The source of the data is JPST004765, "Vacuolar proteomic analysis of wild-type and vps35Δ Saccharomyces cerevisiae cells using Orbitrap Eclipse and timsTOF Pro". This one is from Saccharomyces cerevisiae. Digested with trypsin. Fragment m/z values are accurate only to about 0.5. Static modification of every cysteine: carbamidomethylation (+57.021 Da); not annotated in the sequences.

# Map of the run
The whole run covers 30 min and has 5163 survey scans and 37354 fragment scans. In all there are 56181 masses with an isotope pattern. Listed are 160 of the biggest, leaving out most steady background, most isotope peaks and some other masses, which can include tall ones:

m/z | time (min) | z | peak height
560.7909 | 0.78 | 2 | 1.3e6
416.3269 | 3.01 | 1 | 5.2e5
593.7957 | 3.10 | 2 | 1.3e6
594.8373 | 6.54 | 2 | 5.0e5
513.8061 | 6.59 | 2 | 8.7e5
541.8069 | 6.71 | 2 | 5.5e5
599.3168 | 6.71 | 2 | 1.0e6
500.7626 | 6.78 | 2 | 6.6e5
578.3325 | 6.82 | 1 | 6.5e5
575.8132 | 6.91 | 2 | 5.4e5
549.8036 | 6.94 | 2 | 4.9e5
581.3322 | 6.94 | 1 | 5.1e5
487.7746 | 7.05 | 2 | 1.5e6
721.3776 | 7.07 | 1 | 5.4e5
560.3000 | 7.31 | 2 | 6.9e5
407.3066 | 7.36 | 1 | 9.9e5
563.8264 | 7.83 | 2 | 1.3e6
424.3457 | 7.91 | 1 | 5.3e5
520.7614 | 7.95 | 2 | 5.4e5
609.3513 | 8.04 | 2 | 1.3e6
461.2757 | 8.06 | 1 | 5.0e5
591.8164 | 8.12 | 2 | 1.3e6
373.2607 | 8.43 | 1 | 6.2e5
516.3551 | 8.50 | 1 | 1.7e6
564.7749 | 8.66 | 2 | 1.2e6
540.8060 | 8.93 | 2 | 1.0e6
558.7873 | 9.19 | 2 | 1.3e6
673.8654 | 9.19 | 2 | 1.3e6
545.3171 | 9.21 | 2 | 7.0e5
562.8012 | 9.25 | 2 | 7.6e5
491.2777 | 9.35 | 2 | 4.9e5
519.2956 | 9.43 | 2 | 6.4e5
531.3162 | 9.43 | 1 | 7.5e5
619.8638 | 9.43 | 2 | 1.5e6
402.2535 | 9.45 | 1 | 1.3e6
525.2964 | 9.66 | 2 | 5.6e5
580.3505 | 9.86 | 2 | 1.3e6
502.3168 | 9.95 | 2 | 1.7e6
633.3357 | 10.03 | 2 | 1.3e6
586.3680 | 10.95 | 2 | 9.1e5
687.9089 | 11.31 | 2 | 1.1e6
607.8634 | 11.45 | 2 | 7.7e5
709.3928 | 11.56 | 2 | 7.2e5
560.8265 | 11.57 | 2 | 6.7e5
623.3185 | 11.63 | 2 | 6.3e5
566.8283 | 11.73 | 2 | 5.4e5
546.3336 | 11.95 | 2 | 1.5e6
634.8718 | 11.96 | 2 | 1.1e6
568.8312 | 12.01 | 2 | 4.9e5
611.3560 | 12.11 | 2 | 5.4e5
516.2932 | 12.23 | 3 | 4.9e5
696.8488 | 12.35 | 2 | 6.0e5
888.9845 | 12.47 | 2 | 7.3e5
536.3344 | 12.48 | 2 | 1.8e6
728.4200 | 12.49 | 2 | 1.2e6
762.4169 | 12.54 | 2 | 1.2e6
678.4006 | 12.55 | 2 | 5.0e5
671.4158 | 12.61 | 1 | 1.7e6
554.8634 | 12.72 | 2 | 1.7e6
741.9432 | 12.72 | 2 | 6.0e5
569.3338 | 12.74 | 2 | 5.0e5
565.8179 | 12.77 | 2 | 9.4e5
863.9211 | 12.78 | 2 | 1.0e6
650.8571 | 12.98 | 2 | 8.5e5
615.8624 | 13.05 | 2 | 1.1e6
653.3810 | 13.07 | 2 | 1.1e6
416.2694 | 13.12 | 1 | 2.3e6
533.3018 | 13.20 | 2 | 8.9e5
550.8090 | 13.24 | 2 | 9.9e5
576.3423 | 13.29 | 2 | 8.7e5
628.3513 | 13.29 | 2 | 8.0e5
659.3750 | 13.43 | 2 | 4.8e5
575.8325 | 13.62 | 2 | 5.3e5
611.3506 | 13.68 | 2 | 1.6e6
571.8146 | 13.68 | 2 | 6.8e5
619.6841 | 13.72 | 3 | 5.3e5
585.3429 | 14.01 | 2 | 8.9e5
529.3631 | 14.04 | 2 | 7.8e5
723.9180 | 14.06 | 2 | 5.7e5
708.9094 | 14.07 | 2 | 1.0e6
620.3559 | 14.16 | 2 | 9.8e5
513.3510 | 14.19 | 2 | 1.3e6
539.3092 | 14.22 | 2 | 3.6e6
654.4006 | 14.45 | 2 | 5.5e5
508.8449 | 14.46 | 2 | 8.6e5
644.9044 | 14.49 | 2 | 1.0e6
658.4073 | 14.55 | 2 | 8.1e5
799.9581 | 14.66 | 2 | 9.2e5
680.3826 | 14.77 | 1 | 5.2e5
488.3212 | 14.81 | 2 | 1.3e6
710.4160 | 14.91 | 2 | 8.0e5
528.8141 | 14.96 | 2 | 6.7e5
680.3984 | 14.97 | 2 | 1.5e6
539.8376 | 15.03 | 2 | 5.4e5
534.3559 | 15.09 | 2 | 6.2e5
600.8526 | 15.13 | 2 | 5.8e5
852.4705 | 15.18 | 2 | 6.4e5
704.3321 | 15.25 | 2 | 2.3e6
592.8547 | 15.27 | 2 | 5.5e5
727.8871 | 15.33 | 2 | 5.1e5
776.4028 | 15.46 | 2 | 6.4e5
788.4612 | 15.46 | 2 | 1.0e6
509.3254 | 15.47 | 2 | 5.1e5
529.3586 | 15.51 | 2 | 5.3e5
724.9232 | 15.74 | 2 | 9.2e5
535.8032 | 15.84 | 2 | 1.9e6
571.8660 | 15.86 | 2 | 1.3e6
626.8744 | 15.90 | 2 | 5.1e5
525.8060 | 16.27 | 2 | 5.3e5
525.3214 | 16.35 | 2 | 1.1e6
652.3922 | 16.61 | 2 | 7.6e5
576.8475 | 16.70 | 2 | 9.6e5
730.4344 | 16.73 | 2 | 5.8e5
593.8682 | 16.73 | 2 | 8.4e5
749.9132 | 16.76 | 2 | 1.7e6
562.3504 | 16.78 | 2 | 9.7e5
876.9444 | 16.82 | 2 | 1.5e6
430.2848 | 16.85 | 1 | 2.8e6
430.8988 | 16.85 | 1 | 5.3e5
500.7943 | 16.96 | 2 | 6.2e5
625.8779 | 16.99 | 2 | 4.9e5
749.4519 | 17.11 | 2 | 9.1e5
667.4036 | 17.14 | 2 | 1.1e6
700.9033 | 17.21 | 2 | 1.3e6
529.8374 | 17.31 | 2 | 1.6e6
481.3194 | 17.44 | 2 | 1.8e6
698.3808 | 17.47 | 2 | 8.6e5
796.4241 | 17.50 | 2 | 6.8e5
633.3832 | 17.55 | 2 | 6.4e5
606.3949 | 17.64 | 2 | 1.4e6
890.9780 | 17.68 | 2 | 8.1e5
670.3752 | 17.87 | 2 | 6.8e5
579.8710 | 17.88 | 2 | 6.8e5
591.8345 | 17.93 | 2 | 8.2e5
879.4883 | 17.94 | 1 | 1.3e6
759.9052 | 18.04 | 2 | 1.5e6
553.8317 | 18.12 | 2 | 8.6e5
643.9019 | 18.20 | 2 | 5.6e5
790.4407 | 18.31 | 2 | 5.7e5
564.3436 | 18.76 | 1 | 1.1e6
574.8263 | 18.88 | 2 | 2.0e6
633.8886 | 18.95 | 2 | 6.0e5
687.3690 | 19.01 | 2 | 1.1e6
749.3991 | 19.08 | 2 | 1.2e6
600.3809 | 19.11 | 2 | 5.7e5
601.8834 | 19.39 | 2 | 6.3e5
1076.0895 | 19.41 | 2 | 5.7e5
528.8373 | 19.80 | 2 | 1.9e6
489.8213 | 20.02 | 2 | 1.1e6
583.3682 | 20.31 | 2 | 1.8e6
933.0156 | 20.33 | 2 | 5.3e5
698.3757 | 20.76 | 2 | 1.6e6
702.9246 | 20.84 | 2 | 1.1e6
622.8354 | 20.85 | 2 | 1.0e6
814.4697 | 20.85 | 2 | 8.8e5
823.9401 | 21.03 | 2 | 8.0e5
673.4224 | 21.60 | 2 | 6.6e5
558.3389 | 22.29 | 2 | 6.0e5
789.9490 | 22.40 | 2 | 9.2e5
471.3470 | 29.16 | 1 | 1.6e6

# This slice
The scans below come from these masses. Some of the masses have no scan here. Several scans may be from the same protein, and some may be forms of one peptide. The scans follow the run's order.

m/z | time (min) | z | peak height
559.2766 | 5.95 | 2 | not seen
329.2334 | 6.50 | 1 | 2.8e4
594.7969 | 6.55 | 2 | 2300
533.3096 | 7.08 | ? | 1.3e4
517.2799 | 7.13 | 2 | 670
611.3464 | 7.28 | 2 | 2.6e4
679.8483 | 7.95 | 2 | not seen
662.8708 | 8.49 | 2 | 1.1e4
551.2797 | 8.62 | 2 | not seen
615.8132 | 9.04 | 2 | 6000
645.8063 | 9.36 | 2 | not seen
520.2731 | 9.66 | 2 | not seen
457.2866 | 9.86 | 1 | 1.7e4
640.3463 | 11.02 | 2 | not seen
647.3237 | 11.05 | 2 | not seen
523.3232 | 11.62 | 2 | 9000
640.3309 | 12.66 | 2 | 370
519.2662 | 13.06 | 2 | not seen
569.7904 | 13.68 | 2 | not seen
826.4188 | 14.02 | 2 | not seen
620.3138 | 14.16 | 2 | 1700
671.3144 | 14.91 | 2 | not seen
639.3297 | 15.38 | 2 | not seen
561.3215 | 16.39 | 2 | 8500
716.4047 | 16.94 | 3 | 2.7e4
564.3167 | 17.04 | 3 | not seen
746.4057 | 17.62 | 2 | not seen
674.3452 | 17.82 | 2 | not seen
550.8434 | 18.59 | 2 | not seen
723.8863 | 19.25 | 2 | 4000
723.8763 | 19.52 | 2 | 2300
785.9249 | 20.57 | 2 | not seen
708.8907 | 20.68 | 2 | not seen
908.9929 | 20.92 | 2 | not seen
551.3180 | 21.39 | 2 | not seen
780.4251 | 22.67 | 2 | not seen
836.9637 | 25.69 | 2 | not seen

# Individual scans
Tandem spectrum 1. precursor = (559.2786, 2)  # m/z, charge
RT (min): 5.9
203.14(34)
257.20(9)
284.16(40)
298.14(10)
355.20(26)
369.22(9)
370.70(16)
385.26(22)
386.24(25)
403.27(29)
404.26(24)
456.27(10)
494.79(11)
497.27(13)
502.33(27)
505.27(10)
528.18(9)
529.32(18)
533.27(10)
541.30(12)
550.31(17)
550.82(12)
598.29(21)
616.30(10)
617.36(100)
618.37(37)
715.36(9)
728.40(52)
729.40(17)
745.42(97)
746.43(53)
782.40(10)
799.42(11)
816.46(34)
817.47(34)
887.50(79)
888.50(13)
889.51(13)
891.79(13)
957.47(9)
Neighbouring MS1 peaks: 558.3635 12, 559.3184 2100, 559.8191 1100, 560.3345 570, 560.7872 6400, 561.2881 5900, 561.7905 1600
Peak labels: 403.27 = y3, 502.33 = y4, 617.36 = y5, 745.42 = y6, 816.46 = y7, 887.50 = y8, 494.79 = y9++, 616.30 = b6, 715.36 = b7, 257.20 = y2-H2O, 385.26 = y3-H2O, 386.24 = y3-NH3, 728.40 = y6-NH3, 799.42 = y7-NH3, 284.16 = b3-H2O, 355.20 = b4-H2O, 598.29 = b6-H2O, 203.14 = a2, 550.31 = precursor-H2O++, 618.37 = y5 M+1, 729.40 = y6-NH3 M+1, 746.43 = y6 M+1, 888.50 = y8 M+1
Best hit: ETAAQDVQQK
Certainty: firm, 99%
Protein: Protein ZEO1 (ZEO1, Q08245)

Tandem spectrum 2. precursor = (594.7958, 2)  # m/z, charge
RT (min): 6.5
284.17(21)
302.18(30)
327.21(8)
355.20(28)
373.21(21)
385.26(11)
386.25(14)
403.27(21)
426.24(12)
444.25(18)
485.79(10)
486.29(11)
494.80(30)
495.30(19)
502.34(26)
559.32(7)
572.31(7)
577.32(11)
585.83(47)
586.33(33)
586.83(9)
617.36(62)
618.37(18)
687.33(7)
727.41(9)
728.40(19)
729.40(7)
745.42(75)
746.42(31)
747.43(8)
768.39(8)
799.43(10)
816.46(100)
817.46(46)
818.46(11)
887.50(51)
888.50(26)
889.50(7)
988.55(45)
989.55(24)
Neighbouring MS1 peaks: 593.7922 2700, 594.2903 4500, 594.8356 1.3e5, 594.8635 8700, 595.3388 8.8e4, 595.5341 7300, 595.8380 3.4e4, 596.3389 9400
Against scan 1, this peptide measures about 71.03 Da heavier. Recurring here: scan 1's y3, y4, y5, y6, y7, y8 and y9++. Moved by the same mass: scan 1's b6 to 687.33 (b7 here).
Peak labels: 403.27 = y3, 502.34 = y4, 617.36 = y5, 745.42 = y6, 816.46 = y7, 887.50 = y8, 988.55 = y9, 494.80 = y9++, 559.32 = y10++, 302.18 = b3, 373.21 = b4, 444.25 = b5, 572.31 = b6, 687.33 = b7, 385.26 = y3-H2O, 386.25 = y3-NH3, 727.41 = y6-H2O, 728.40 = y6-NH3, 799.43 = y7-NH3, 485.79 = y9-H2O++, 284.17 = b3-H2O, 355.20 = b4-H2O, 426.24 = b5-H2O, 768.39 = b8-H2O, 585.83 = precursor-H2O++, 618.37 = y5 M+1, 729.40 = y6-NH3 M+1, 746.42 = y6 M+1, 817.46 = y7 M+1, 888.50 = y8 M+1, 989.55 = y9 M+1
Best hit: AETAAQDVQQK
Certainty: firm, 99%
Protein: Protein ZEO1 (ZEO1, Q08245)

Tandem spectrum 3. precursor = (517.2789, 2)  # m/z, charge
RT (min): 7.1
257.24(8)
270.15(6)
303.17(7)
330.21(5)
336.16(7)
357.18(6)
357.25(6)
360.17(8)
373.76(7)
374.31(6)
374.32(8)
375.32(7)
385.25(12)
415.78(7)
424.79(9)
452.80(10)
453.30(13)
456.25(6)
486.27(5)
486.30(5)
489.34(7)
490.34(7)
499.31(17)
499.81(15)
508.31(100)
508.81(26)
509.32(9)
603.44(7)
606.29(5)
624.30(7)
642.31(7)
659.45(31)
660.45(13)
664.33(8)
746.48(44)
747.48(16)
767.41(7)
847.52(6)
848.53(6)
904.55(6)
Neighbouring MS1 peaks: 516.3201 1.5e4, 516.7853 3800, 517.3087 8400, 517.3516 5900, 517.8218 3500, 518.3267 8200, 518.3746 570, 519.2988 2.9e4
Peak labels: 374.32 = y3, 489.34 = y4, 659.45 = y6, 330.21 = y6++, 746.48 = y7, 373.76 = y7++, 847.52 = y8, 904.55 = y9, 452.80 = y9++, 257.24 = y2-H2O, 270.15 = b3-H2O, 357.18 = b4-H2O, 642.31 = b7-H2O, 508.31 = precursor-H2O++, 660.45 = y6 M+1, 747.48 = y7 M+1
Best hit: EGTSGIDVKK
Certainty: firm, 99%
Protein: V-type proton ATPase subunit B (VMA2, P16140)

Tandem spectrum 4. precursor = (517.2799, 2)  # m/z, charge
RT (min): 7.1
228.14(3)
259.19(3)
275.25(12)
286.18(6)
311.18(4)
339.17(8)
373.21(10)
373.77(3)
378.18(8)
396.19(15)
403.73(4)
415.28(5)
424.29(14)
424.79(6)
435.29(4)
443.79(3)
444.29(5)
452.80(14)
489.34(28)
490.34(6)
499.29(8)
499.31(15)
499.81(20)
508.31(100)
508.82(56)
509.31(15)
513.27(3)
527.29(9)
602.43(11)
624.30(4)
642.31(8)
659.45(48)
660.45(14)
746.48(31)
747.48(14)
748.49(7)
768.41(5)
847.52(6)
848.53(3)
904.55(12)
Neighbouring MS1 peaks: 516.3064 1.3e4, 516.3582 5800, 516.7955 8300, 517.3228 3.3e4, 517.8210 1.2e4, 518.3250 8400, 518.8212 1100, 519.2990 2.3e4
Same precursor as scan 3 and at about the same time. The peaks in common include that scan's y4, y6, y7, y7++, y8, y9 and y9++.
Peak labels: 275.25 = y2, 489.34 = y4, 602.43 = y5, 659.45 = y6, 746.48 = y7, 373.77 = y7++, 847.52 = y8, 424.29 = y8++, 904.55 = y9, 452.80 = y9++, 527.29 = b6-H2O, 642.31 = b7-H2O, 508.31 = precursor-H2O++, 490.34 = y4 M+1, 660.45 = y6 M+1, 747.48 = y7 M+1, 848.53 = y8 M+1
Best hit: EGTSGIDVKK
Certainty: firm, 99%
Protein: V-type proton ATPase subunit B (VMA2, P16140)

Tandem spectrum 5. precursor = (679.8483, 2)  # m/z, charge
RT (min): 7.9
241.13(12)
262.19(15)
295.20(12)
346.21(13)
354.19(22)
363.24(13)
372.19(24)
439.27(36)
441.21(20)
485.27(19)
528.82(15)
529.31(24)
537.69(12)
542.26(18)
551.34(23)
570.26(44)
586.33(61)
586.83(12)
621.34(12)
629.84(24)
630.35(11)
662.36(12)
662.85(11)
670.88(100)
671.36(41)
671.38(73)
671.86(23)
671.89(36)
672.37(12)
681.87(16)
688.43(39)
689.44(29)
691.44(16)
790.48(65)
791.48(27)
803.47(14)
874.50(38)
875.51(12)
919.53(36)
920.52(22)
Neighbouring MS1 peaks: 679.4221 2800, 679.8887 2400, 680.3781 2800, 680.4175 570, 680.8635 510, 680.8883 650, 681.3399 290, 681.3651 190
Peak labels: 688.43 = y6, 803.47 = y7, 874.50 = y8, 551.34 = y10++, 372.19 = b3, 485.27 = b4, 241.13 = b2-NH3, 354.19 = b3-H2O, 670.88 = precursor-H2O++, 875.51 = y8 M+1
Best hit: EQNIADGVEQKK
Certainty: good, 90%
Protein: Protein ZEO1 (ZEO1, Q08245)

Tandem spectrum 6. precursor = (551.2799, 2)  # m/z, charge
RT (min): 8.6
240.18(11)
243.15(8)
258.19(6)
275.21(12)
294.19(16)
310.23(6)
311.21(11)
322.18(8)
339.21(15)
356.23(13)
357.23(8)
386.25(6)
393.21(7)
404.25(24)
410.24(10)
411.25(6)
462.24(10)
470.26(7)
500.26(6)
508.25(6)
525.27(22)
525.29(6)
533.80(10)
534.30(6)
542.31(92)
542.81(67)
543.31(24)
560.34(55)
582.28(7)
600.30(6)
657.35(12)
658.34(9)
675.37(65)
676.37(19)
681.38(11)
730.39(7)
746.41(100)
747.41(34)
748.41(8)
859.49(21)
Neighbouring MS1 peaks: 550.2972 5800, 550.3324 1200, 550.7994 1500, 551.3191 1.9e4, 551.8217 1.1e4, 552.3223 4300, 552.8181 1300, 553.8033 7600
Peak labels: 275.21 = y2, 404.25 = y3, 560.34 = y5, 675.37 = y6, 746.41 = y7, 859.49 = y8, 243.15 = b2, 356.23 = b3, 258.19 = y2-NH3, 386.25 = y3-H2O, 657.35 = y6-H2O, 339.21 = b3-NH3, 410.24 = b4-NH3, 525.27 = b5-NH3, 582.28 = b6-NH3, 681.38 = b7-NH3, 676.37 = y6 M+1, 747.41 = y7 M+1
Best hit: QNIADGVEQK
Certainty: firm, 99%
Protein: Protein ZEO1 (ZEO1, Q08245)

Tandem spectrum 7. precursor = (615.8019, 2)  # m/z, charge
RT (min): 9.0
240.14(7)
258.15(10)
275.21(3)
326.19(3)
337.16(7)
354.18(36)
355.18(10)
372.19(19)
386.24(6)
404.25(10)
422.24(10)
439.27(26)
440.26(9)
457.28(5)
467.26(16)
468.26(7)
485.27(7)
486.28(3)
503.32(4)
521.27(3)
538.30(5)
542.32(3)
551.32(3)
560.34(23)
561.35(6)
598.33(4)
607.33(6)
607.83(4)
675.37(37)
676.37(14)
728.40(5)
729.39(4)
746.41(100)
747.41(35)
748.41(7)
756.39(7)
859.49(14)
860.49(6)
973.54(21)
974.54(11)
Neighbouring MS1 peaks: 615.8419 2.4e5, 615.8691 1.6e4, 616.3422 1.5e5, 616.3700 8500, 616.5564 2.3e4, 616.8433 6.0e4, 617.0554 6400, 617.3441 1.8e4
Against scan 5, this peptide measures about 128.09 Da lighter. Shared peaks include scan 5's b3. Shifted by that mass: scan 5's y6 to 560.34 (y5 here), y7 to 675.37 (y6 here), y8 to 746.41 (y7 here).
Peak labels: 275.21 = y2, 404.25 = y3, 503.32 = y4, 560.34 = y5, 675.37 = y6, 746.41 = y7, 859.49 = y8, 973.54 = y9, 551.32 = y10++, 258.15 = b2, 372.19 = b3, 386.24 = y3-H2O, 240.14 = b2-H2O, 354.18 = b3-H2O, 467.26 = b4-H2O, 538.30 = b5-H2O, 457.28 = a4, 561.35 = y5 M+1, 676.37 = y6 M+1, 747.41 = y7 M+1, 860.49 = y8 M+1, 974.54 = y9 M+1
Best hit: EQNIADGVEQK
Certainty: firm, 99%
Protein: Protein ZEO1 (ZEO1, Q08245)

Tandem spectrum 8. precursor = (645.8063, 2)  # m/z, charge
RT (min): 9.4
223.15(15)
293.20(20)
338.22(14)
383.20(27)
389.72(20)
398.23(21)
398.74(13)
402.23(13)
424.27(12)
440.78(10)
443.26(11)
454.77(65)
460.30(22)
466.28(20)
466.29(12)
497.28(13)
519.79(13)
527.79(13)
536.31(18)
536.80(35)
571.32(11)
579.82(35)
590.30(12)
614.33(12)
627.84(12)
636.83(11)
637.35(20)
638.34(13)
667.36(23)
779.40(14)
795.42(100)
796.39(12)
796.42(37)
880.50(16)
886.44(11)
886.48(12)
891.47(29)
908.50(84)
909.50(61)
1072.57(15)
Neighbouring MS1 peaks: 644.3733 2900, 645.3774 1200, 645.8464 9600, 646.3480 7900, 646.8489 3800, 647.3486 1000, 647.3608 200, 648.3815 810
Peak labels: 383.20 = y3, 338.22 = b3, 466.28 = b4, 667.36 = b6, 795.42 = b7, 398.23 = b7++, 908.50 = b8, 454.77 = b8++, 579.82 = b10++, 891.47 = b8-NH3, 880.50 = a8, 536.31 = b5-NH3 or b9++, 636.83 = precursor-H2O++, 796.39 = b7 M+1, 909.50 = b8 M+1
Best hit: SHLQSNQLYSN
Certainty: firm, 99%
Protein: Ferrochelatase, mitochondrial (HEM15, P16622)

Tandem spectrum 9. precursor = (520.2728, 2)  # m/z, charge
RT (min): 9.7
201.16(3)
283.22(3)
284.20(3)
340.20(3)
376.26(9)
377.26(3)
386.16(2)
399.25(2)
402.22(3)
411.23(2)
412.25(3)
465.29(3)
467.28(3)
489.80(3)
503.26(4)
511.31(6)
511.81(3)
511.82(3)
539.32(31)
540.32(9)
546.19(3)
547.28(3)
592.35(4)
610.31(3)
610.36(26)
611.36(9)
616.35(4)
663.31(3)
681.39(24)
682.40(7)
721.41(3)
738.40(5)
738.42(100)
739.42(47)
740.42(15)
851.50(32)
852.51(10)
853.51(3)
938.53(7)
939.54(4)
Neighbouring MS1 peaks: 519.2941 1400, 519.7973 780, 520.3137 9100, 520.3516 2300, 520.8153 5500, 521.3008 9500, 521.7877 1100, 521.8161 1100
Peak labels: 376.26 = y4, 539.32 = y5, 610.36 = y6, 681.39 = y7, 738.42 = y8, 851.50 = y9, 938.53 = y10, 201.16 = y2-NH3, 592.35 = y6-H2O, 663.31 = y7-H2O, 284.20 = b3-H2O, 412.25 = b5-H2O, 402.22 = a5, 511.31 = precursor-H2O++, 377.26 = y4 M+1, 540.32 = y5 M+1, 611.36 = y6 M+1, 682.40 = y7 M+1, 739.42 = y8 M+1, 852.51 = y9 M+1, 939.54 = y10 M+1
Best hit: TSLGAAYGTAK
Certainty: firm, 99%
Protein: V-type proton ATPase subunit c (VMA3, P25515)

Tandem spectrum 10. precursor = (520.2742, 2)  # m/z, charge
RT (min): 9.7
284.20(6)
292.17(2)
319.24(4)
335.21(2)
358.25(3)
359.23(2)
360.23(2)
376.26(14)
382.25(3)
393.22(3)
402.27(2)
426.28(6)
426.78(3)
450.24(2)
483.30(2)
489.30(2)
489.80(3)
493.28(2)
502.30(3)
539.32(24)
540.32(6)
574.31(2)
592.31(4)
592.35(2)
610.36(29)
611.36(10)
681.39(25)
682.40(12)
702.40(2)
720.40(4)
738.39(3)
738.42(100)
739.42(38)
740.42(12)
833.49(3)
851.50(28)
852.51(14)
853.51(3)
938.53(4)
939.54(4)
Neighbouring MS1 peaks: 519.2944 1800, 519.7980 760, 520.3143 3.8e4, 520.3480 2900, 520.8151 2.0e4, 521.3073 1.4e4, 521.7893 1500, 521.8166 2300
The same precursor as scan 9 and at about the same time. Shared peaks include that scan's y4, y5, y6, y7, y8, y9 and y10.
Peak labels: 319.24 = y3, 376.26 = y4, 539.32 = y5, 610.36 = y6, 681.39 = y7, 738.42 = y8, 851.50 = y9, 426.28 = y9++, 938.53 = y10, 358.25 = y4-H2O, 592.31 = y6-H2O, 720.40 = y8-H2O, 833.49 = y9-H2O, 284.20 = b3-H2O, 483.30 = b6-H2O, 402.27 = a5, 540.32 = y5 M+1, 611.36 = y6 M+1, 682.40 = y7 M+1, 739.42 = y8 M+1, 852.51 = y9 M+1
Best hit: TSLGAAYGTAK
Certainty: firm, 99%
Protein: V-type proton ATPase subunit c (VMA3, P25515)

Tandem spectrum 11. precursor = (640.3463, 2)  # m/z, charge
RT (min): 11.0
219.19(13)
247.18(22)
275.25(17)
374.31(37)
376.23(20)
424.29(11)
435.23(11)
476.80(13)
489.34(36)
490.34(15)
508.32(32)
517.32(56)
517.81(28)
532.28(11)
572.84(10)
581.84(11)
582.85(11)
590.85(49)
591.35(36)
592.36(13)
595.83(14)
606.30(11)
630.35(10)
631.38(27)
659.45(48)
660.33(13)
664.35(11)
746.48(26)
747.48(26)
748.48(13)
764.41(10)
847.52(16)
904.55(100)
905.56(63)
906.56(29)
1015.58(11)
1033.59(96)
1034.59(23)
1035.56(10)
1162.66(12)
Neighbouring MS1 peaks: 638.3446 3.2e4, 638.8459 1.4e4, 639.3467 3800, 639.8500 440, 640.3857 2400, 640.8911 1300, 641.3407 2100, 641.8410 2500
Against scan 4, this peptide measures about 246.13 Da heavier. Shared peaks include that scan's y2, y4, y6, y7, y8, y8++ and y9.
Peak labels: 275.25 = y2, 374.31 = y3, 489.34 = y4, 659.45 = y6, 746.48 = y7, 847.52 = y8, 424.29 = y8++, 904.55 = y9, 1033.59 = y10, 517.32 = y10++, 590.85 = y11++, 247.18 = b2, 376.23 = b3, 1015.58 = y10-H2O, 508.32 = y10-H2O++, 1162.66 = y11-H2O, 581.84 = y11-H2O++, 219.19 = a2, 631.38 = precursor-H2O++, 490.34 = y4 M+1, 905.56 = y9 M+1, 1034.59 = y10 M+1
Best hit: VFEGTSGIDVKK
Certainty: firm, 99%
Protein: V-type proton ATPase subunit B (VMA2, P16140)

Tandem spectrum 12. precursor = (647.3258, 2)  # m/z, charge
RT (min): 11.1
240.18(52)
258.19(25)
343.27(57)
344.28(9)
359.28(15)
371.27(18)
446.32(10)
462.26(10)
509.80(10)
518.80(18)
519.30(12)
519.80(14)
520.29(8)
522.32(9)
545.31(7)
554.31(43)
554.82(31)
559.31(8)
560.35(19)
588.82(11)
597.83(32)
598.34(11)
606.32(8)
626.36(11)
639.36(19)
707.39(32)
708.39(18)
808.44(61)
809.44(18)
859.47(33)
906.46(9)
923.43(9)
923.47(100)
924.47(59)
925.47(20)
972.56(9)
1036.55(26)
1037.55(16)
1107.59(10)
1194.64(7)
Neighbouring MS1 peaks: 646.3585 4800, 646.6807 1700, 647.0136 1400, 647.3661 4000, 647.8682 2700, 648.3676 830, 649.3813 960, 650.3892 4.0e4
Peak labels: 359.28 = y3, 446.32 = y4, 560.35 = y5, 707.39 = y6, 808.44 = y7, 923.47 = y8, 462.26 = y8++, 1036.55 = y9, 518.80 = y9++, 1107.59 = y10, 554.31 = y10++, 1194.64 = y11, 597.83 = y11++, 258.19 = b3, 371.27 = b4, 906.46 = y8-NH3, 509.80 = y9-H2O++, 545.31 = y10-H2O++, 588.82 = y11-H2O++, 240.18 = b3-H2O, 343.27 = a4, 559.31 = a6, 708.39 = y6 M+1, 809.44 = y7 M+1, 924.47 = y8 M+1, 1037.55 = y9 M+1
Best hit: VSAIDTM(+15.99)NSIAR
Certainty: firm, 99%
Protein: V-type proton ATPase subunit B (VMA2, P16140)

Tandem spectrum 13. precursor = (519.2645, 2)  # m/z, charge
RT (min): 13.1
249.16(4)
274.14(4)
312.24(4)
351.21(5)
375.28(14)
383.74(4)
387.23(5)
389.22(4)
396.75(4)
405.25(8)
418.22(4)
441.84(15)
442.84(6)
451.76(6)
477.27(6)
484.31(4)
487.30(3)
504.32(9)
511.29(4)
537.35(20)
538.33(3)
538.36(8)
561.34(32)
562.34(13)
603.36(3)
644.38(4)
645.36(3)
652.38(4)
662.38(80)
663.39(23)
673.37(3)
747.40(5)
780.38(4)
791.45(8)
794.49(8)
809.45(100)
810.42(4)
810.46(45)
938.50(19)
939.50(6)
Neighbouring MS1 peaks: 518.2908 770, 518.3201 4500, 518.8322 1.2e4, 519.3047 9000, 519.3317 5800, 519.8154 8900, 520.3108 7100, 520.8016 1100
Peak labels: 375.28 = y3, 504.32 = y4, 561.34 = y5, 662.38 = y6, 809.45 = y7, 405.25 = y7++, 938.50 = y8, 477.27 = b4, 487.30 = y4-NH3, 644.38 = y6-H2O, 791.45 = y7-H2O, 562.34 = y5 M+1, 810.42 = y7 M+1, 939.50 = y8 M+1
Best hit: VEFTGESLR
Certainty: firm, 99%
Protein: V-type proton ATPase subunit B (VMA2, P16140)

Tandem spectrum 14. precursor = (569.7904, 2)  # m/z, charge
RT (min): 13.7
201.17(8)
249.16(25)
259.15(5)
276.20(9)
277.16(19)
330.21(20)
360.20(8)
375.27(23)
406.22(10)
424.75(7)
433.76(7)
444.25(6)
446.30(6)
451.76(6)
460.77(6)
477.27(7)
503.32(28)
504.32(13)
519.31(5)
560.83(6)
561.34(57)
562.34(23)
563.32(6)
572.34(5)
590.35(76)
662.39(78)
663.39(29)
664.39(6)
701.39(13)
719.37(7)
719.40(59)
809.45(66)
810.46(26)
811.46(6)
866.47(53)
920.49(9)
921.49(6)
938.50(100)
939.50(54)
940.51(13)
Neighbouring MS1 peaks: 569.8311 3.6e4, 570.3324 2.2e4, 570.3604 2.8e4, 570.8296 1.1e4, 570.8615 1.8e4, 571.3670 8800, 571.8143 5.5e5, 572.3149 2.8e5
Compared with scan 13, the neutral mass is about 101.05 Da heavier. Shared peaks include scan 13's y3, y4, y5, y6, y7 and y8.
Peak labels: 375.27 = y3, 504.32 = y4, 561.34 = y5, 662.39 = y6, 809.45 = y7, 938.50 = y8, 519.31 = y9++, 201.17 = b2, 330.21 = b3, 477.27 = b4, 920.49 = y8-H2O, 460.77 = y8-H2O++, 560.83 = precursor-H2O++, 562.34 = y5 M+1, 663.39 = y6 M+1, 810.46 = y7 M+1, 939.50 = y8 M+1
Best hit: TVEFTGESLR
Certainty: firm, 99%
Protein: V-type proton ATPase subunit B (VMA2, P16140)

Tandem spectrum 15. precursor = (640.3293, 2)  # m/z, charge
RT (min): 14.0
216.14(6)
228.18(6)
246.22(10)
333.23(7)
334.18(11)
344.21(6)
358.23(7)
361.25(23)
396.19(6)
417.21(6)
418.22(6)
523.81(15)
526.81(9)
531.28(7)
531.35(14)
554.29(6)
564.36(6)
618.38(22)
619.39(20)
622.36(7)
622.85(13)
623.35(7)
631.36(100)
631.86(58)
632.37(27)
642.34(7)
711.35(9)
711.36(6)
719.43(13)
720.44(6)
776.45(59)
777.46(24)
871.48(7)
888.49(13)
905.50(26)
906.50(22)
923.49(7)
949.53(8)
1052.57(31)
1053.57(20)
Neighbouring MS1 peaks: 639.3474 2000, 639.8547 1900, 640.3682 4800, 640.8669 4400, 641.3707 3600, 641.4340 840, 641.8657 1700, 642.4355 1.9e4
Peak labels: 246.22 = y2, 361.25 = y3, 531.35 = y5, 618.38 = y6, 719.43 = y7, 776.45 = y8, 905.50 = y9, 1052.57 = y10, 526.81 = y10++, 344.21 = y3-NH3, 888.49 = y9-NH3, 358.23 = b3-NH3, 631.36 = precursor-H2O++, 720.44 = y7 M+1, 777.46 = y8 M+1, 1053.57 = y10 M+1
Best hit: QVFEGTSGIDVK
Certainty: firm, 99%
Protein: V-type proton ATPase subunit B (VMA2, P16140)

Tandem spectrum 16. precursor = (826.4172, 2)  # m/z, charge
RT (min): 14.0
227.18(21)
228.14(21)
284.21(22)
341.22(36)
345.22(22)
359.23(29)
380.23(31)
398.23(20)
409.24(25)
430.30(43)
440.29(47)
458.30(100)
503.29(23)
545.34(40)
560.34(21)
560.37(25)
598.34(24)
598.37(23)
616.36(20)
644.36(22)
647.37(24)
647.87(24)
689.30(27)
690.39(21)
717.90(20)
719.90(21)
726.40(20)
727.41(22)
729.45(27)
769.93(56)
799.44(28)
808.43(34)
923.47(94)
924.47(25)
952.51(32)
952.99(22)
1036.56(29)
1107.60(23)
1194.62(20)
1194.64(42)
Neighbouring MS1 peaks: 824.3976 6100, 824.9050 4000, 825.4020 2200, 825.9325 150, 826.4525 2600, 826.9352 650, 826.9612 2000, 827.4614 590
Compared with scan 12, the neutral mass is about 358.18 Da heavier. Recurring here: that scan's y5, y7, y8, y9, y10 and y11. Moved by the same mass: that scan's b3 to 616.36 (b7 here), b4 to 729.45 (b8 here).
Peak labels: 560.37 = y5, 808.43 = y7, 923.47 = y8, 1036.56 = y9, 1107.60 = y10, 1194.64 = y11, 647.37 = y12++, 726.40 = y14++, 769.93 = y15++, 458.30 = b5, 545.34 = b6, 616.36 = b7, 729.45 = b8, 228.14 = y2-H2O, 689.30 = y6-H2O, 284.21 = b3-H2O, 440.29 = b5-H2O, 598.34 = b7-H2O, 430.30 = a5, 341.22 = b4-H2O or y3-H2O, 359.23 = b4 or y3, 924.47 = y8 M+1
Best hit: ISTGVSAIDTM(+15.99)NSIAR
Certainty: firm, 99%
Protein: V-type proton ATPase subunit B (VMA2, P16140)

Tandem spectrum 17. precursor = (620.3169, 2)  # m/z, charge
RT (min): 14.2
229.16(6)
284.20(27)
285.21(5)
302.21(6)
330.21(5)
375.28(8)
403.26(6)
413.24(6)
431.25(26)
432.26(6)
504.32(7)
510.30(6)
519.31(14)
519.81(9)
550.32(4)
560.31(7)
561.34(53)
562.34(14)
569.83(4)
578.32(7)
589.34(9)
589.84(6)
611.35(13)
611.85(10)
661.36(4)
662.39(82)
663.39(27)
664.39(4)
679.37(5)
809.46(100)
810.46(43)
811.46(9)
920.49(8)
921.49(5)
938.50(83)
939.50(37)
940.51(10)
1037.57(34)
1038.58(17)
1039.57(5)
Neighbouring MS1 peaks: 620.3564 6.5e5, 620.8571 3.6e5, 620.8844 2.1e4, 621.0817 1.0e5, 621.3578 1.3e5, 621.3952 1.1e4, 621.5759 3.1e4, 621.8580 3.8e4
Compared with scan 14, the neutral mass is about 101.05 Da heavier. Recurring here: scan 14's y3, y4, y5, y6, y7, y8 and y9++. Moved by the same mass: scan 14's b2 to 302.21 (b3 here), b3 to 431.25 (b4 here), b4 to 578.32 (b5 here).
Peak labels: 375.28 = y3, 504.32 = y4, 561.34 = y5, 662.39 = y6, 809.46 = y7, 938.50 = y8, 1037.57 = y9, 519.31 = y9++, 569.83 = y10++, 302.21 = b3, 431.25 = b4, 578.32 = b5, 679.37 = b6, 920.49 = y8-H2O, 510.30 = y9-H2O++, 284.20 = b3-H2O, 413.24 = b4-H2O, 560.31 = b5-H2O, 661.36 = b6-H2O, 403.26 = a4, 550.32 = a5, 611.35 = precursor-H2O++, 432.26 = b4 M+1, 562.34 = y5 M+1, 663.39 = y6 M+1, 810.46 = y7 M+1, 939.50 = y8 M+1, 1038.58 = y9 M+1
Best hit: TTVEFTGESLR
Certainty: good, 90%
Protein: V-type proton ATPase subunit B (VMA2, P16140)

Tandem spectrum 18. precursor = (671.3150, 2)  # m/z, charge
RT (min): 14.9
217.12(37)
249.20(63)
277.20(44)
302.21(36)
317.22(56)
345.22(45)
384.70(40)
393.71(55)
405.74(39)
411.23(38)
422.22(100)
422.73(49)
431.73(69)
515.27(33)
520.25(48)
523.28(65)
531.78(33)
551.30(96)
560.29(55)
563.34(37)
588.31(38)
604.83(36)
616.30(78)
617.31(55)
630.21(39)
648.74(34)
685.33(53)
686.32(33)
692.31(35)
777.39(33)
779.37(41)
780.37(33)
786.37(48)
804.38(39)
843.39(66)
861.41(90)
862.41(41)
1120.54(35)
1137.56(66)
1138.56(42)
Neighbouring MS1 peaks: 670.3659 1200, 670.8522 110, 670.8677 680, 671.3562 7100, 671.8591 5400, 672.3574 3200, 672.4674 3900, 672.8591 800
Peak labels: nothing assigned
Best hit: unknown

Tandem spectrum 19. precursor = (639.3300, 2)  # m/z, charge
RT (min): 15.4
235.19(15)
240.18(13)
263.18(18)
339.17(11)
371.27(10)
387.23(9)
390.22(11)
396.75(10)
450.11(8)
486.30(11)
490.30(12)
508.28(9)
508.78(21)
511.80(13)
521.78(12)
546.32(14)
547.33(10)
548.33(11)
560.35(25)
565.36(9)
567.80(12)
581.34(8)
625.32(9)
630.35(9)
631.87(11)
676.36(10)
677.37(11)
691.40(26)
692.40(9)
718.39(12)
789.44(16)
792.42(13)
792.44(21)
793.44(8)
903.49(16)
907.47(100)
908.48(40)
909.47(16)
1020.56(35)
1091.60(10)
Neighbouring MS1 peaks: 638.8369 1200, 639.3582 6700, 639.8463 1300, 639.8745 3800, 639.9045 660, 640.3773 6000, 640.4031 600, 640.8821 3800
Compared with scan 12, the neutral mass is about 15.99 Da lighter. Recurring here: that scan's b4 and y5. Moved by the same mass: that scan's y6 to 691.40, y7 to 792.44, y8 to 907.47, y9 to 1020.56, y10 to 1091.60.
Peak labels: 560.35 = y5, 691.40 = y6, 792.44 = y7, 396.75 = y7++, 907.47 = y8, 1020.56 = y9, 1091.60 = y10, 546.32 = y10++, 371.27 = b4, 486.30 = b5, 718.39 = b7, 240.18 = b3-H2O, 630.35 = precursor-H2O++, 692.40 = y6 M+1, 793.44 = y7 M+1, 908.48 = y8 M+1
Best hit: VSAIDTMNSIAR
Certainty: firm, 99%
Protein: V-type proton ATPase subunit B (VMA2, P16140)

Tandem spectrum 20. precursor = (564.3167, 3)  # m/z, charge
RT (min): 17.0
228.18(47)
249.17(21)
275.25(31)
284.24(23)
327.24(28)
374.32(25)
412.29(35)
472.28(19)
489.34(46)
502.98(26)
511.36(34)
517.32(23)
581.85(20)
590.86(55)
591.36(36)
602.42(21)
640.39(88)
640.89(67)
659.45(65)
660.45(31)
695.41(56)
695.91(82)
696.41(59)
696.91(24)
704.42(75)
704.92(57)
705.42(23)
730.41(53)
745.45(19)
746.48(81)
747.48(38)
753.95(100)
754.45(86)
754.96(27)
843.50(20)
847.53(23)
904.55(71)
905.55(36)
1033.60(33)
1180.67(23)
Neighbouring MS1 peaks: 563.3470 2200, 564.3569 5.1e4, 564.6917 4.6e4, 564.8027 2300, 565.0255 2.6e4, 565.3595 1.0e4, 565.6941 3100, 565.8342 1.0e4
Compared with scan 11, the neutral mass is about 411.25 Da heavier. Shared peaks include scan 11's y3, y4, y6, y7, y8, y9, y10 and y11++.
Peak labels: 275.25 = y2, 374.32 = y3, 489.34 = y4, 602.42 = y5, 659.45 = y6, 746.48 = y7, 847.53 = y8, 904.55 = y9, 1033.60 = y10, 1180.67 = y11, 590.86 = y11++, 640.39 = y12++, 704.42 = y13++, 753.95 = y14++, 502.98 = y14+++, 284.24 = b3, 412.29 = b4, 511.36 = b5, 472.28 = y4-NH3, 581.85 = y11-H2O++, 660.45 = y6 M+1, 747.48 = y7 M+1, 905.55 = y9 M+1
Best hit: AIVQVFEGTSGIDVKK
Certainty: firm, 99%
Protein: V-type proton ATPase subunit B (VMA2, P16140)

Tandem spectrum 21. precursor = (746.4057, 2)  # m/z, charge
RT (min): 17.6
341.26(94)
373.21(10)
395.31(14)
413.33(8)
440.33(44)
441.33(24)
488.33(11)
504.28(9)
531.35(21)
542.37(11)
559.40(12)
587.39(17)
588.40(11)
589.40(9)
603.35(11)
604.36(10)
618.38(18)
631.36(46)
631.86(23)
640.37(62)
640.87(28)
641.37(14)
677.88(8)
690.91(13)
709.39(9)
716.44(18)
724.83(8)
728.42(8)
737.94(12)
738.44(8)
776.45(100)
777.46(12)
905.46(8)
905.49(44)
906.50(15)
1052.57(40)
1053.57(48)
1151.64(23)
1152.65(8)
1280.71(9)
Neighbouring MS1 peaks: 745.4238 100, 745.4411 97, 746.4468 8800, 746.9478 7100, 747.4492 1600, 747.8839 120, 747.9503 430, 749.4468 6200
Compared with scan 15, the neutral mass is about 212.15 Da heavier. Shared peaks include scan 15's y5, y6, y8, y9 and y10.
Peak labels: 531.35 = y5, 618.38 = y6, 776.45 = y8, 905.49 = y9, 1052.57 = y10, 1151.64 = y11, 640.37 = y12++, 341.26 = b3, 440.33 = b4, 587.39 = b5, 716.44 = b6, 631.36 = y12-H2O++, 559.40 = a5, 777.46 = y8 M+1, 906.50 = y9 M+1, 1152.65 = y11 M+1
Best hit: IVQVFEGTSGIDVK
Certainty: firm, 99%
Protein: V-type proton ATPase subunit B (VMA2, P16140)

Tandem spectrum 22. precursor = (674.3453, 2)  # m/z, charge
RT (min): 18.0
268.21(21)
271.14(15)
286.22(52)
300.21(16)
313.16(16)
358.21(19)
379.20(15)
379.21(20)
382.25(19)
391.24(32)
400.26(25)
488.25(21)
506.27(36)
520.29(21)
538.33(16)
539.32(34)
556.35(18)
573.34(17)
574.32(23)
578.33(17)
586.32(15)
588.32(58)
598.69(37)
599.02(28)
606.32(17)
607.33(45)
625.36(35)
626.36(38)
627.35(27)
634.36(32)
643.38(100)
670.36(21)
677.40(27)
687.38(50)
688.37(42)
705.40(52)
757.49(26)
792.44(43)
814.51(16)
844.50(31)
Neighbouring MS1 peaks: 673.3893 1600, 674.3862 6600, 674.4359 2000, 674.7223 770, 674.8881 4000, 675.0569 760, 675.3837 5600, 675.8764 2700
Peak labels: 286.22 = y3, 400.26 = y4, 556.35 = y6, 643.38 = y7, 391.24 = b3, 606.32 = b5, 705.40 = b6, 792.44 = b7, 268.21 = y3-H2O, 382.25 = y4-H2O, 538.33 = y6-H2O, 488.25 = b4-NH3, 588.32 = b5-H2O, 687.38 = b6-H2O, 578.33 = a5, 677.40 = a6
Best hit: LNYNTVSGVNGPL
Certainty: firm, 99%
Protein: V-type proton ATPase subunit B (VMA2, P16140)

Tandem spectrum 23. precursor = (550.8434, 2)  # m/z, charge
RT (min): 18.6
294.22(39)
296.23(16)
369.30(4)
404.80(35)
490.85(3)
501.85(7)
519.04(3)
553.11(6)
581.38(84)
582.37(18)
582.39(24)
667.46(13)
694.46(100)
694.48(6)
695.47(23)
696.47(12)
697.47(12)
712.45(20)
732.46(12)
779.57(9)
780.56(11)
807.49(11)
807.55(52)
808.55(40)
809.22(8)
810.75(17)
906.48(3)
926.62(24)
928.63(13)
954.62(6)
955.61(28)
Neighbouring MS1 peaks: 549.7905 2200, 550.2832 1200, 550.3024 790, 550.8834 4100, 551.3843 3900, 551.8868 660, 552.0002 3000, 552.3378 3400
Peak labels: 294.22 = y2, 732.46 = y6, 369.30 = b3, 581.38 = b5, 694.46 = b6, 807.55 = b7, 954.62 = b8, 779.57 = a7, 926.62 = a8, 582.37 = b5 M+1
Best hit: VLRPDLLFK
Certainty: firm, 99%
Protein: V-type proton ATPase subunit c (VMA3, P25515)

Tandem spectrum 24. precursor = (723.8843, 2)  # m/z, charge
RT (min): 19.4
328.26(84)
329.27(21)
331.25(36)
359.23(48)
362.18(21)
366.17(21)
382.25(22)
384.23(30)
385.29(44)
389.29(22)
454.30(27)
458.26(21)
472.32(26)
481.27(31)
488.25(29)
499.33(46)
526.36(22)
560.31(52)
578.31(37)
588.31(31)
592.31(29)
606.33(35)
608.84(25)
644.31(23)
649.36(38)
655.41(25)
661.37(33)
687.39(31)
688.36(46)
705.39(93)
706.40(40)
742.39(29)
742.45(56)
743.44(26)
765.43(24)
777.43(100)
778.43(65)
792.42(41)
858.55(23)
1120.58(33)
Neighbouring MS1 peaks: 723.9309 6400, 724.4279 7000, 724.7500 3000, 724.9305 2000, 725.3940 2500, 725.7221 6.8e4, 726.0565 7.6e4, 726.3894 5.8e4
Against scan 22, the neutral mass is about 99.08 Da heavier. Recurring here: scan 22's b5, b6 and b7. Shifted by that mass: that scan's y3 to 385.29 (y4 here), y4 to 499.33 (y5 here), y6 to 655.41 (y7 here), y7 to 742.45 (y8 here).
Peak labels: 328.26 = y3, 385.29 = y4, 499.33 = y5, 655.41 = y7, 742.45 = y8, 606.33 = b5, 705.39 = b6, 792.42 = b7, 481.27 = y5-H2O, 488.25 = b4-NH3, 588.31 = b5-H2O, 687.39 = b6-H2O, 688.36 = b6-NH3, 578.31 = a5, 706.40 = b6 M+1, 743.44 = y8 M+1
Best hit: LNYNTVSGVNGPLV
Certainty: good, 90%
Protein: V-type proton ATPase subunit B (VMA2, P16140)

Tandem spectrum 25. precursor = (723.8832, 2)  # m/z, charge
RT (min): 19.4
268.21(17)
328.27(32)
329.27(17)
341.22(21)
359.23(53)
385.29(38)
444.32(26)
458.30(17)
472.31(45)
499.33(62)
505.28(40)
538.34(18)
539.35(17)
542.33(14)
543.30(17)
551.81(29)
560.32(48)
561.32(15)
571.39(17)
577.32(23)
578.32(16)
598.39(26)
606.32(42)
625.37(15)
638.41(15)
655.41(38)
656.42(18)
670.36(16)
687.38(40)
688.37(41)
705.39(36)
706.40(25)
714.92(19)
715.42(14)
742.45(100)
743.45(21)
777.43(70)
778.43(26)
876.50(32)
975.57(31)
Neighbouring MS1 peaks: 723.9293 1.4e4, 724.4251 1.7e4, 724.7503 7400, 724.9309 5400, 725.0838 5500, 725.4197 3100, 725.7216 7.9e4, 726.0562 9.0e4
The same precursor as scan 24 and at about the same time. Shared peaks include scan 24's b5, b6, y3, y4, y5, y7 and y8.
Peak labels: 328.27 = y3, 385.29 = y4, 499.33 = y5, 598.39 = y6, 655.41 = y7, 742.45 = y8, 505.28 = b4, 606.32 = b5, 705.39 = b6, 638.41 = y7-NH3, 687.38 = b6-H2O, 688.37 = b6-NH3, 714.92 = precursor-H2O++, 656.42 = y7 M+1, 743.45 = y8 M+1
Best hit: LNYNTVSGVNGPLV
Certainty: firm, 99%
Protein: V-type proton ATPase subunit B (VMA2, P16140)

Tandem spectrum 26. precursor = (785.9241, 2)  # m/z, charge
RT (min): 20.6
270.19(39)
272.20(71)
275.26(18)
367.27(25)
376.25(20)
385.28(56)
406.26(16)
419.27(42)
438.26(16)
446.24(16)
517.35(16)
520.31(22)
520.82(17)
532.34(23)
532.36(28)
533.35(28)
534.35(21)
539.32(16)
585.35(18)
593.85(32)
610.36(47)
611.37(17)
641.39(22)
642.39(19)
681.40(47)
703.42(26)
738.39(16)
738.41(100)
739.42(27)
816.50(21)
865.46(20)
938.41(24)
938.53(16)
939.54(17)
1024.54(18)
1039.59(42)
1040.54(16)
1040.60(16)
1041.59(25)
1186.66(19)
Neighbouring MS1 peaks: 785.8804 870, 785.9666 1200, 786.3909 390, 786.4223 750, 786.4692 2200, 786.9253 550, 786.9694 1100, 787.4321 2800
Compared with scan 10, this peptide measures about 531.30 Da heavier. The peaks in common include scan 10's y4, y5, y6, y7, y8 and y10.
Peak labels: 376.25 = y4, 539.32 = y5, 610.36 = y6, 681.40 = y7, 738.41 = y8, 938.41 = y10, 1039.59 = y11, 520.31 = y11++, 1186.66 = y12, 593.85 = y12++, 272.20 = b3, 385.28 = b4, 532.36 = b5, 641.39 = y13-H2O++, 367.27 = b4-H2O, 703.42 = b7-NH3, 611.37 = y6 M+1, 739.42 = y8 M+1, 1040.54 = y11 M+1
Best hit: SAIIFTSLGAAYGTAK
Certainty: firm, 99%
Protein: V-type proton ATPase subunit c (VMA3, P25515)

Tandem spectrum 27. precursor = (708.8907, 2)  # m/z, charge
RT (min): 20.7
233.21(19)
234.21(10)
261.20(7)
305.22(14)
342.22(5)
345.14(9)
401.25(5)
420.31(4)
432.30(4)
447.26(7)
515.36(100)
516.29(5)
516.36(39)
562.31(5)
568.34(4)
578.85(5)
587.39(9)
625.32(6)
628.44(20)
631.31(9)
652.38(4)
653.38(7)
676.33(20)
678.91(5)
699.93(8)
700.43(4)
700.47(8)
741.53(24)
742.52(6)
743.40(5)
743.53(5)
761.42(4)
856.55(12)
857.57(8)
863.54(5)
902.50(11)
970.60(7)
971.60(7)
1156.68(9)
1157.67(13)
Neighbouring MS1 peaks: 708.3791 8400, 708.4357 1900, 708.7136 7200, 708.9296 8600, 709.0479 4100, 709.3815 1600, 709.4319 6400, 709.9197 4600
Peak labels: 305.22 = y3, 515.36 = y5, 628.44 = y6, 741.53 = y7, 856.55 = y8, 970.60 = y9, 1156.68 = y11, 578.85 = y11++, 652.38 = y12++, 261.20 = b2, 447.26 = b4, 676.33 = b6, 902.50 = b8, 401.25 = y4-NH3, 233.21 = a2, 761.42 = a7, 699.93 = precursor-H2O++, 516.29 = y5 M+1, 742.52 = y7 M+1, 857.57 = y8 M+1
Best hit: LFADNDLIPISAK
Certainty: firm, 99%
Protein: Ferrochelatase, mitochondrial (HEM15, P16622)

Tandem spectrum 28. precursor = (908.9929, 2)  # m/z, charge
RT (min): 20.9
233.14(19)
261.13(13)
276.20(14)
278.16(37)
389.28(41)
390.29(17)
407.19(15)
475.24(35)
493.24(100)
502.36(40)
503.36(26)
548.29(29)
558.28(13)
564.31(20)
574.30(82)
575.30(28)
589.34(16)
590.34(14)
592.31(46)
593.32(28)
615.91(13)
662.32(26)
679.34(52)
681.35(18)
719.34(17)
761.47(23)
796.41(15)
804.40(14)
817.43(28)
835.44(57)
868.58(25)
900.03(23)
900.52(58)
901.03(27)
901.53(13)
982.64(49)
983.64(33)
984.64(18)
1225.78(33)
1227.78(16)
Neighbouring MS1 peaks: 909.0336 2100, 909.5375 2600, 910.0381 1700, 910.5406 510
Peak labels: 276.20 = y2, 389.28 = y3, 502.36 = y4, 868.58 = y8, 982.64 = y9, 1225.78 = y12, 278.16 = b2, 493.24 = b4, 592.31 = b5, 679.34 = b6, 835.44 = b8, 761.47 = y15-H2O++, 261.13 = b2-NH3, 475.24 = b4-H2O, 574.30 = b5-H2O, 662.32 = b6-NH3, 719.34 = b7-NH3, 817.43 = b8-H2O, 564.31 = a5, 900.03 = precursor-H2O++, 983.64 = y9 M+1
Best hit: NYNTVSGVNGPLVILEK
Certainty: firm, 99%
Protein: V-type proton ATPase subunit B (VMA2, P16140)

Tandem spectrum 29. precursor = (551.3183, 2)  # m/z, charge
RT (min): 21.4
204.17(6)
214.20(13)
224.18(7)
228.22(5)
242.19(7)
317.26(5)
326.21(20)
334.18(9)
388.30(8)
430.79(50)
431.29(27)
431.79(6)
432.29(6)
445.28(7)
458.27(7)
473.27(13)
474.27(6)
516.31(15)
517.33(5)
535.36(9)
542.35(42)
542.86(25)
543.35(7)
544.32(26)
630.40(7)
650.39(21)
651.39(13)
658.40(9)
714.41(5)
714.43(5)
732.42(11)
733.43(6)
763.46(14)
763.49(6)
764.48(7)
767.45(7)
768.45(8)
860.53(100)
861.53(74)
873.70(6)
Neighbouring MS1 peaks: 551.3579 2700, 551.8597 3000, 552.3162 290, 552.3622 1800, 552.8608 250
Peak labels: 204.17 = y2, 317.26 = y3, 388.30 = y4, 535.36 = y5, 650.39 = y6, 763.46 = y7, 860.53 = y8, 430.79 = y8++, 242.19 = b2, 714.43 = b6, 224.18 = b2-H2O, 767.45 = b7-H2O, 768.45 = b7-NH3, 214.20 = a2, 542.35 = precursor-H2O++
Best hit: QLPLDFALGK
Certainty: firm, 99%
Protein: Ferrochelatase, mitochondrial (HEM15, P16622)

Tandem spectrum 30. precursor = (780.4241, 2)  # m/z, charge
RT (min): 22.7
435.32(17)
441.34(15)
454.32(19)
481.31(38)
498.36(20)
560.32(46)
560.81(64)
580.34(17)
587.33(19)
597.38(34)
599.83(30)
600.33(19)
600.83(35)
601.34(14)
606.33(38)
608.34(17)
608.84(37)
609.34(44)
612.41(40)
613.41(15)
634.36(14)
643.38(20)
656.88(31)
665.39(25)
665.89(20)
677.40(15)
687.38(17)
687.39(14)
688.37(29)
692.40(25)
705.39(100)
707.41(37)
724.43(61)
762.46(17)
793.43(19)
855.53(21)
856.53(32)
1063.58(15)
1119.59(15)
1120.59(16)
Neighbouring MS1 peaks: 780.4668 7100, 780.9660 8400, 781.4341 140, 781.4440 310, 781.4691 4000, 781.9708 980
Relative to scan 24, the neutral mass is about 113.08 Da heavier. Shared peaks include scan 24's b5 and b6. Moved by the same mass: scan 24's y3 to 441.34 (y4 here), y4 to 498.36 (y5 here), y5 to 612.41 (y6 here), y8 to 855.53 (y9 here).
Peak labels: 441.34 = y4, 498.36 = y5, 612.41 = y6, 855.53 = y9, 606.33 = b5, 705.39 = b6, 1119.59 = b11, 687.38 = b6-H2O, 688.37 = b6-NH3, 677.40 = a6, 613.41 = y6 M+1
Best hit: LNYNTVSGVNGPLVI
Certainty: good, 90%
Protein: V-type proton ATPase subunit B (VMA2, P16140)

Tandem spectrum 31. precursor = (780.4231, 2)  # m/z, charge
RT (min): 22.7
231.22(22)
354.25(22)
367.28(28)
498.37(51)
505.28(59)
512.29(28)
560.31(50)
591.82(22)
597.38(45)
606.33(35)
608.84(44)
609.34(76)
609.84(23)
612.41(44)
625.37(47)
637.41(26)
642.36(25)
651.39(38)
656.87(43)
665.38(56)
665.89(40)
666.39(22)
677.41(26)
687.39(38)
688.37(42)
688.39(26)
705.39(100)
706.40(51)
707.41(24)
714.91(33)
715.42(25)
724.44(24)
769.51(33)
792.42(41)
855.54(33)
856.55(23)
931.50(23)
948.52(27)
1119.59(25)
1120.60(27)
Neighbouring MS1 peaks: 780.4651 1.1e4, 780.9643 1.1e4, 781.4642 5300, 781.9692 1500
Same precursor as scan 30 and at about the same time. Shared peaks include that scan's b5, b6, b11, y5, y6 and y9.
Peak labels: 231.22 = y2, 498.37 = y5, 612.41 = y6, 855.54 = y9, 505.28 = b4, 606.33 = b5, 705.39 = b6, 792.42 = b7, 948.52 = b9, 1119.59 = b11, 687.39 = b6-H2O, 688.37 = b6-NH3, 931.50 = b9-NH3, 677.41 = a6, 706.40 = b6 M+1, 856.55 = y9 M+1
Best hit: LNYNTVSGVNGPLVI
Certainty: firm, 99%
Protein: V-type proton ATPase subunit B (VMA2, P16140)

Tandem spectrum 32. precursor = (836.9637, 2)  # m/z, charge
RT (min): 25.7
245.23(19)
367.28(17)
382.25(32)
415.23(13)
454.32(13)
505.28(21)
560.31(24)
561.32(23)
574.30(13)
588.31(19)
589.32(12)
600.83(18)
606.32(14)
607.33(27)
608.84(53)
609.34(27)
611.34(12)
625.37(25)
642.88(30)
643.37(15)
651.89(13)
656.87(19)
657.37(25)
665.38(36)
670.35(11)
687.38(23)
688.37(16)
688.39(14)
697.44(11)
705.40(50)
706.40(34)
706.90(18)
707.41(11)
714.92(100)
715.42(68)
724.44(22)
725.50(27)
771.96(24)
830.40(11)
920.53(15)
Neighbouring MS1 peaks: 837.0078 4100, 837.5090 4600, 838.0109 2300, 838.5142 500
Against scan 30, the neutral mass is about 113.08 Da heavier. Shared peaks include that scan's b5 and b6. Shifted by that mass: that scan's y5 to 611.34 (y6 here), y6 to 725.50 (y7 here).
Peak labels: 245.23 = y2, 611.34 = y6, 725.50 = y7, 505.28 = b4, 606.32 = b5, 705.40 = b6, 588.31 = b5-H2O, 687.38 = b6-H2O
Best hit: LNYNTVSGVNGPLVIL
Certainty: good, 90%
Protein: V-type proton ATPase subunit B (VMA2, P16140)

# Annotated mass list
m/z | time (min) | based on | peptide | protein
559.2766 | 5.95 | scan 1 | ETAAQDVQQK | ZEO1
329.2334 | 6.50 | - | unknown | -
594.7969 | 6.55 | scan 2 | AETAAQDVQQK | ZEO1
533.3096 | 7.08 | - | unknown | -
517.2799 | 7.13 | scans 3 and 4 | EGTSGIDVKK | VMA2
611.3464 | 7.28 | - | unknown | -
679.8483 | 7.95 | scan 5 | EQNIADGVEQKK | ZEO1
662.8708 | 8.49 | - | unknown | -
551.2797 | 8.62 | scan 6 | QNIADGVEQK | ZEO1
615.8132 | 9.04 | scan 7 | EQNIADGVEQK | ZEO1
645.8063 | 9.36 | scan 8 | SHLQSNQLYSN | HEM15
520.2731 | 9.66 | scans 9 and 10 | TSLGAAYGTAK | VMA3
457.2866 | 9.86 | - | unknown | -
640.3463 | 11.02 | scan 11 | VFEGTSGIDVKK | VMA2
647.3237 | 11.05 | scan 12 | VSAIDTM(+15.99)NSIAR | VMA2
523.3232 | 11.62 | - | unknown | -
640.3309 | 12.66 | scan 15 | QVFEGTSGIDVK | VMA2
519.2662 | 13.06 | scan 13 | VEFTGESLR | VMA2
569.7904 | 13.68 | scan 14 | TVEFTGESLR | VMA2
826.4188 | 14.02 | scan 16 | ISTGVSAIDTM(+15.99)NSIAR | VMA2
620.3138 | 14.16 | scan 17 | TTVEFTGESLR | VMA2
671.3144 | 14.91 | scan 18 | unknown | -
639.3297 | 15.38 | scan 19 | VSAIDTMNSIAR | VMA2
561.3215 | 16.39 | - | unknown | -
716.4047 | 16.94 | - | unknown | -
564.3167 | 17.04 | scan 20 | AIVQVFEGTSGIDVKK | VMA2
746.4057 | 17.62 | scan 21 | IVQVFEGTSGIDVK | VMA2
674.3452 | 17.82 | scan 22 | LNYNTVSGVNGPL | VMA2
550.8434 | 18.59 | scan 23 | VLRPDLLFK | VMA3
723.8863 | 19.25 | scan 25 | LNYNTVSGVNGPLV | VMA2
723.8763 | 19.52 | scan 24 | LNYNTVSGVNGPLV | VMA2
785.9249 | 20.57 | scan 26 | SAIIFTSLGAAYGTAK | VMA3
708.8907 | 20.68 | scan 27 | LFADNDLIPISAK | HEM15
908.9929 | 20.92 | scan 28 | NYNTVSGVNGPLVILEK | VMA2
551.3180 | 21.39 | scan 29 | QLPLDFALGK | HEM15
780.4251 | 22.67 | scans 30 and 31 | LNYNTVSGVNGPLVI | VMA2
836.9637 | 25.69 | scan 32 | LNYNTVSGVNGPLVIL | VMA2

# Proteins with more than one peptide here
- Scans 1, 2, 5, 6 and 7: 5 peptides of Protein ZEO1 (ZEO1, Q08245). These scans cover residues 8-18 and 59-70 of its 113 residues.
- Scans 3, 4, 11, 12, 13, 14, 15, 16, 17, 19, 20, 21, 22, 24, 25, 28, 30, 31 and 32: 15 peptides of V-type proton ATPase subunit B (VMA2, P16140). These scans cover residues 26-43, 75-101 and 151-166 of its 517 residues.
- Scans 8, 27 and 29: 3 peptides of Ferrochelatase, mitochondrial (HEM15, P16622). These scans cover residues 62-74 and 355-375 of its 393 residues.
- Scans 9, 10, 23 and 26: 3 peptides of V-type proton ATPase subunit c (VMA3, P25515). These scans cover residues 19-34 and 44-52 of its 160 residues.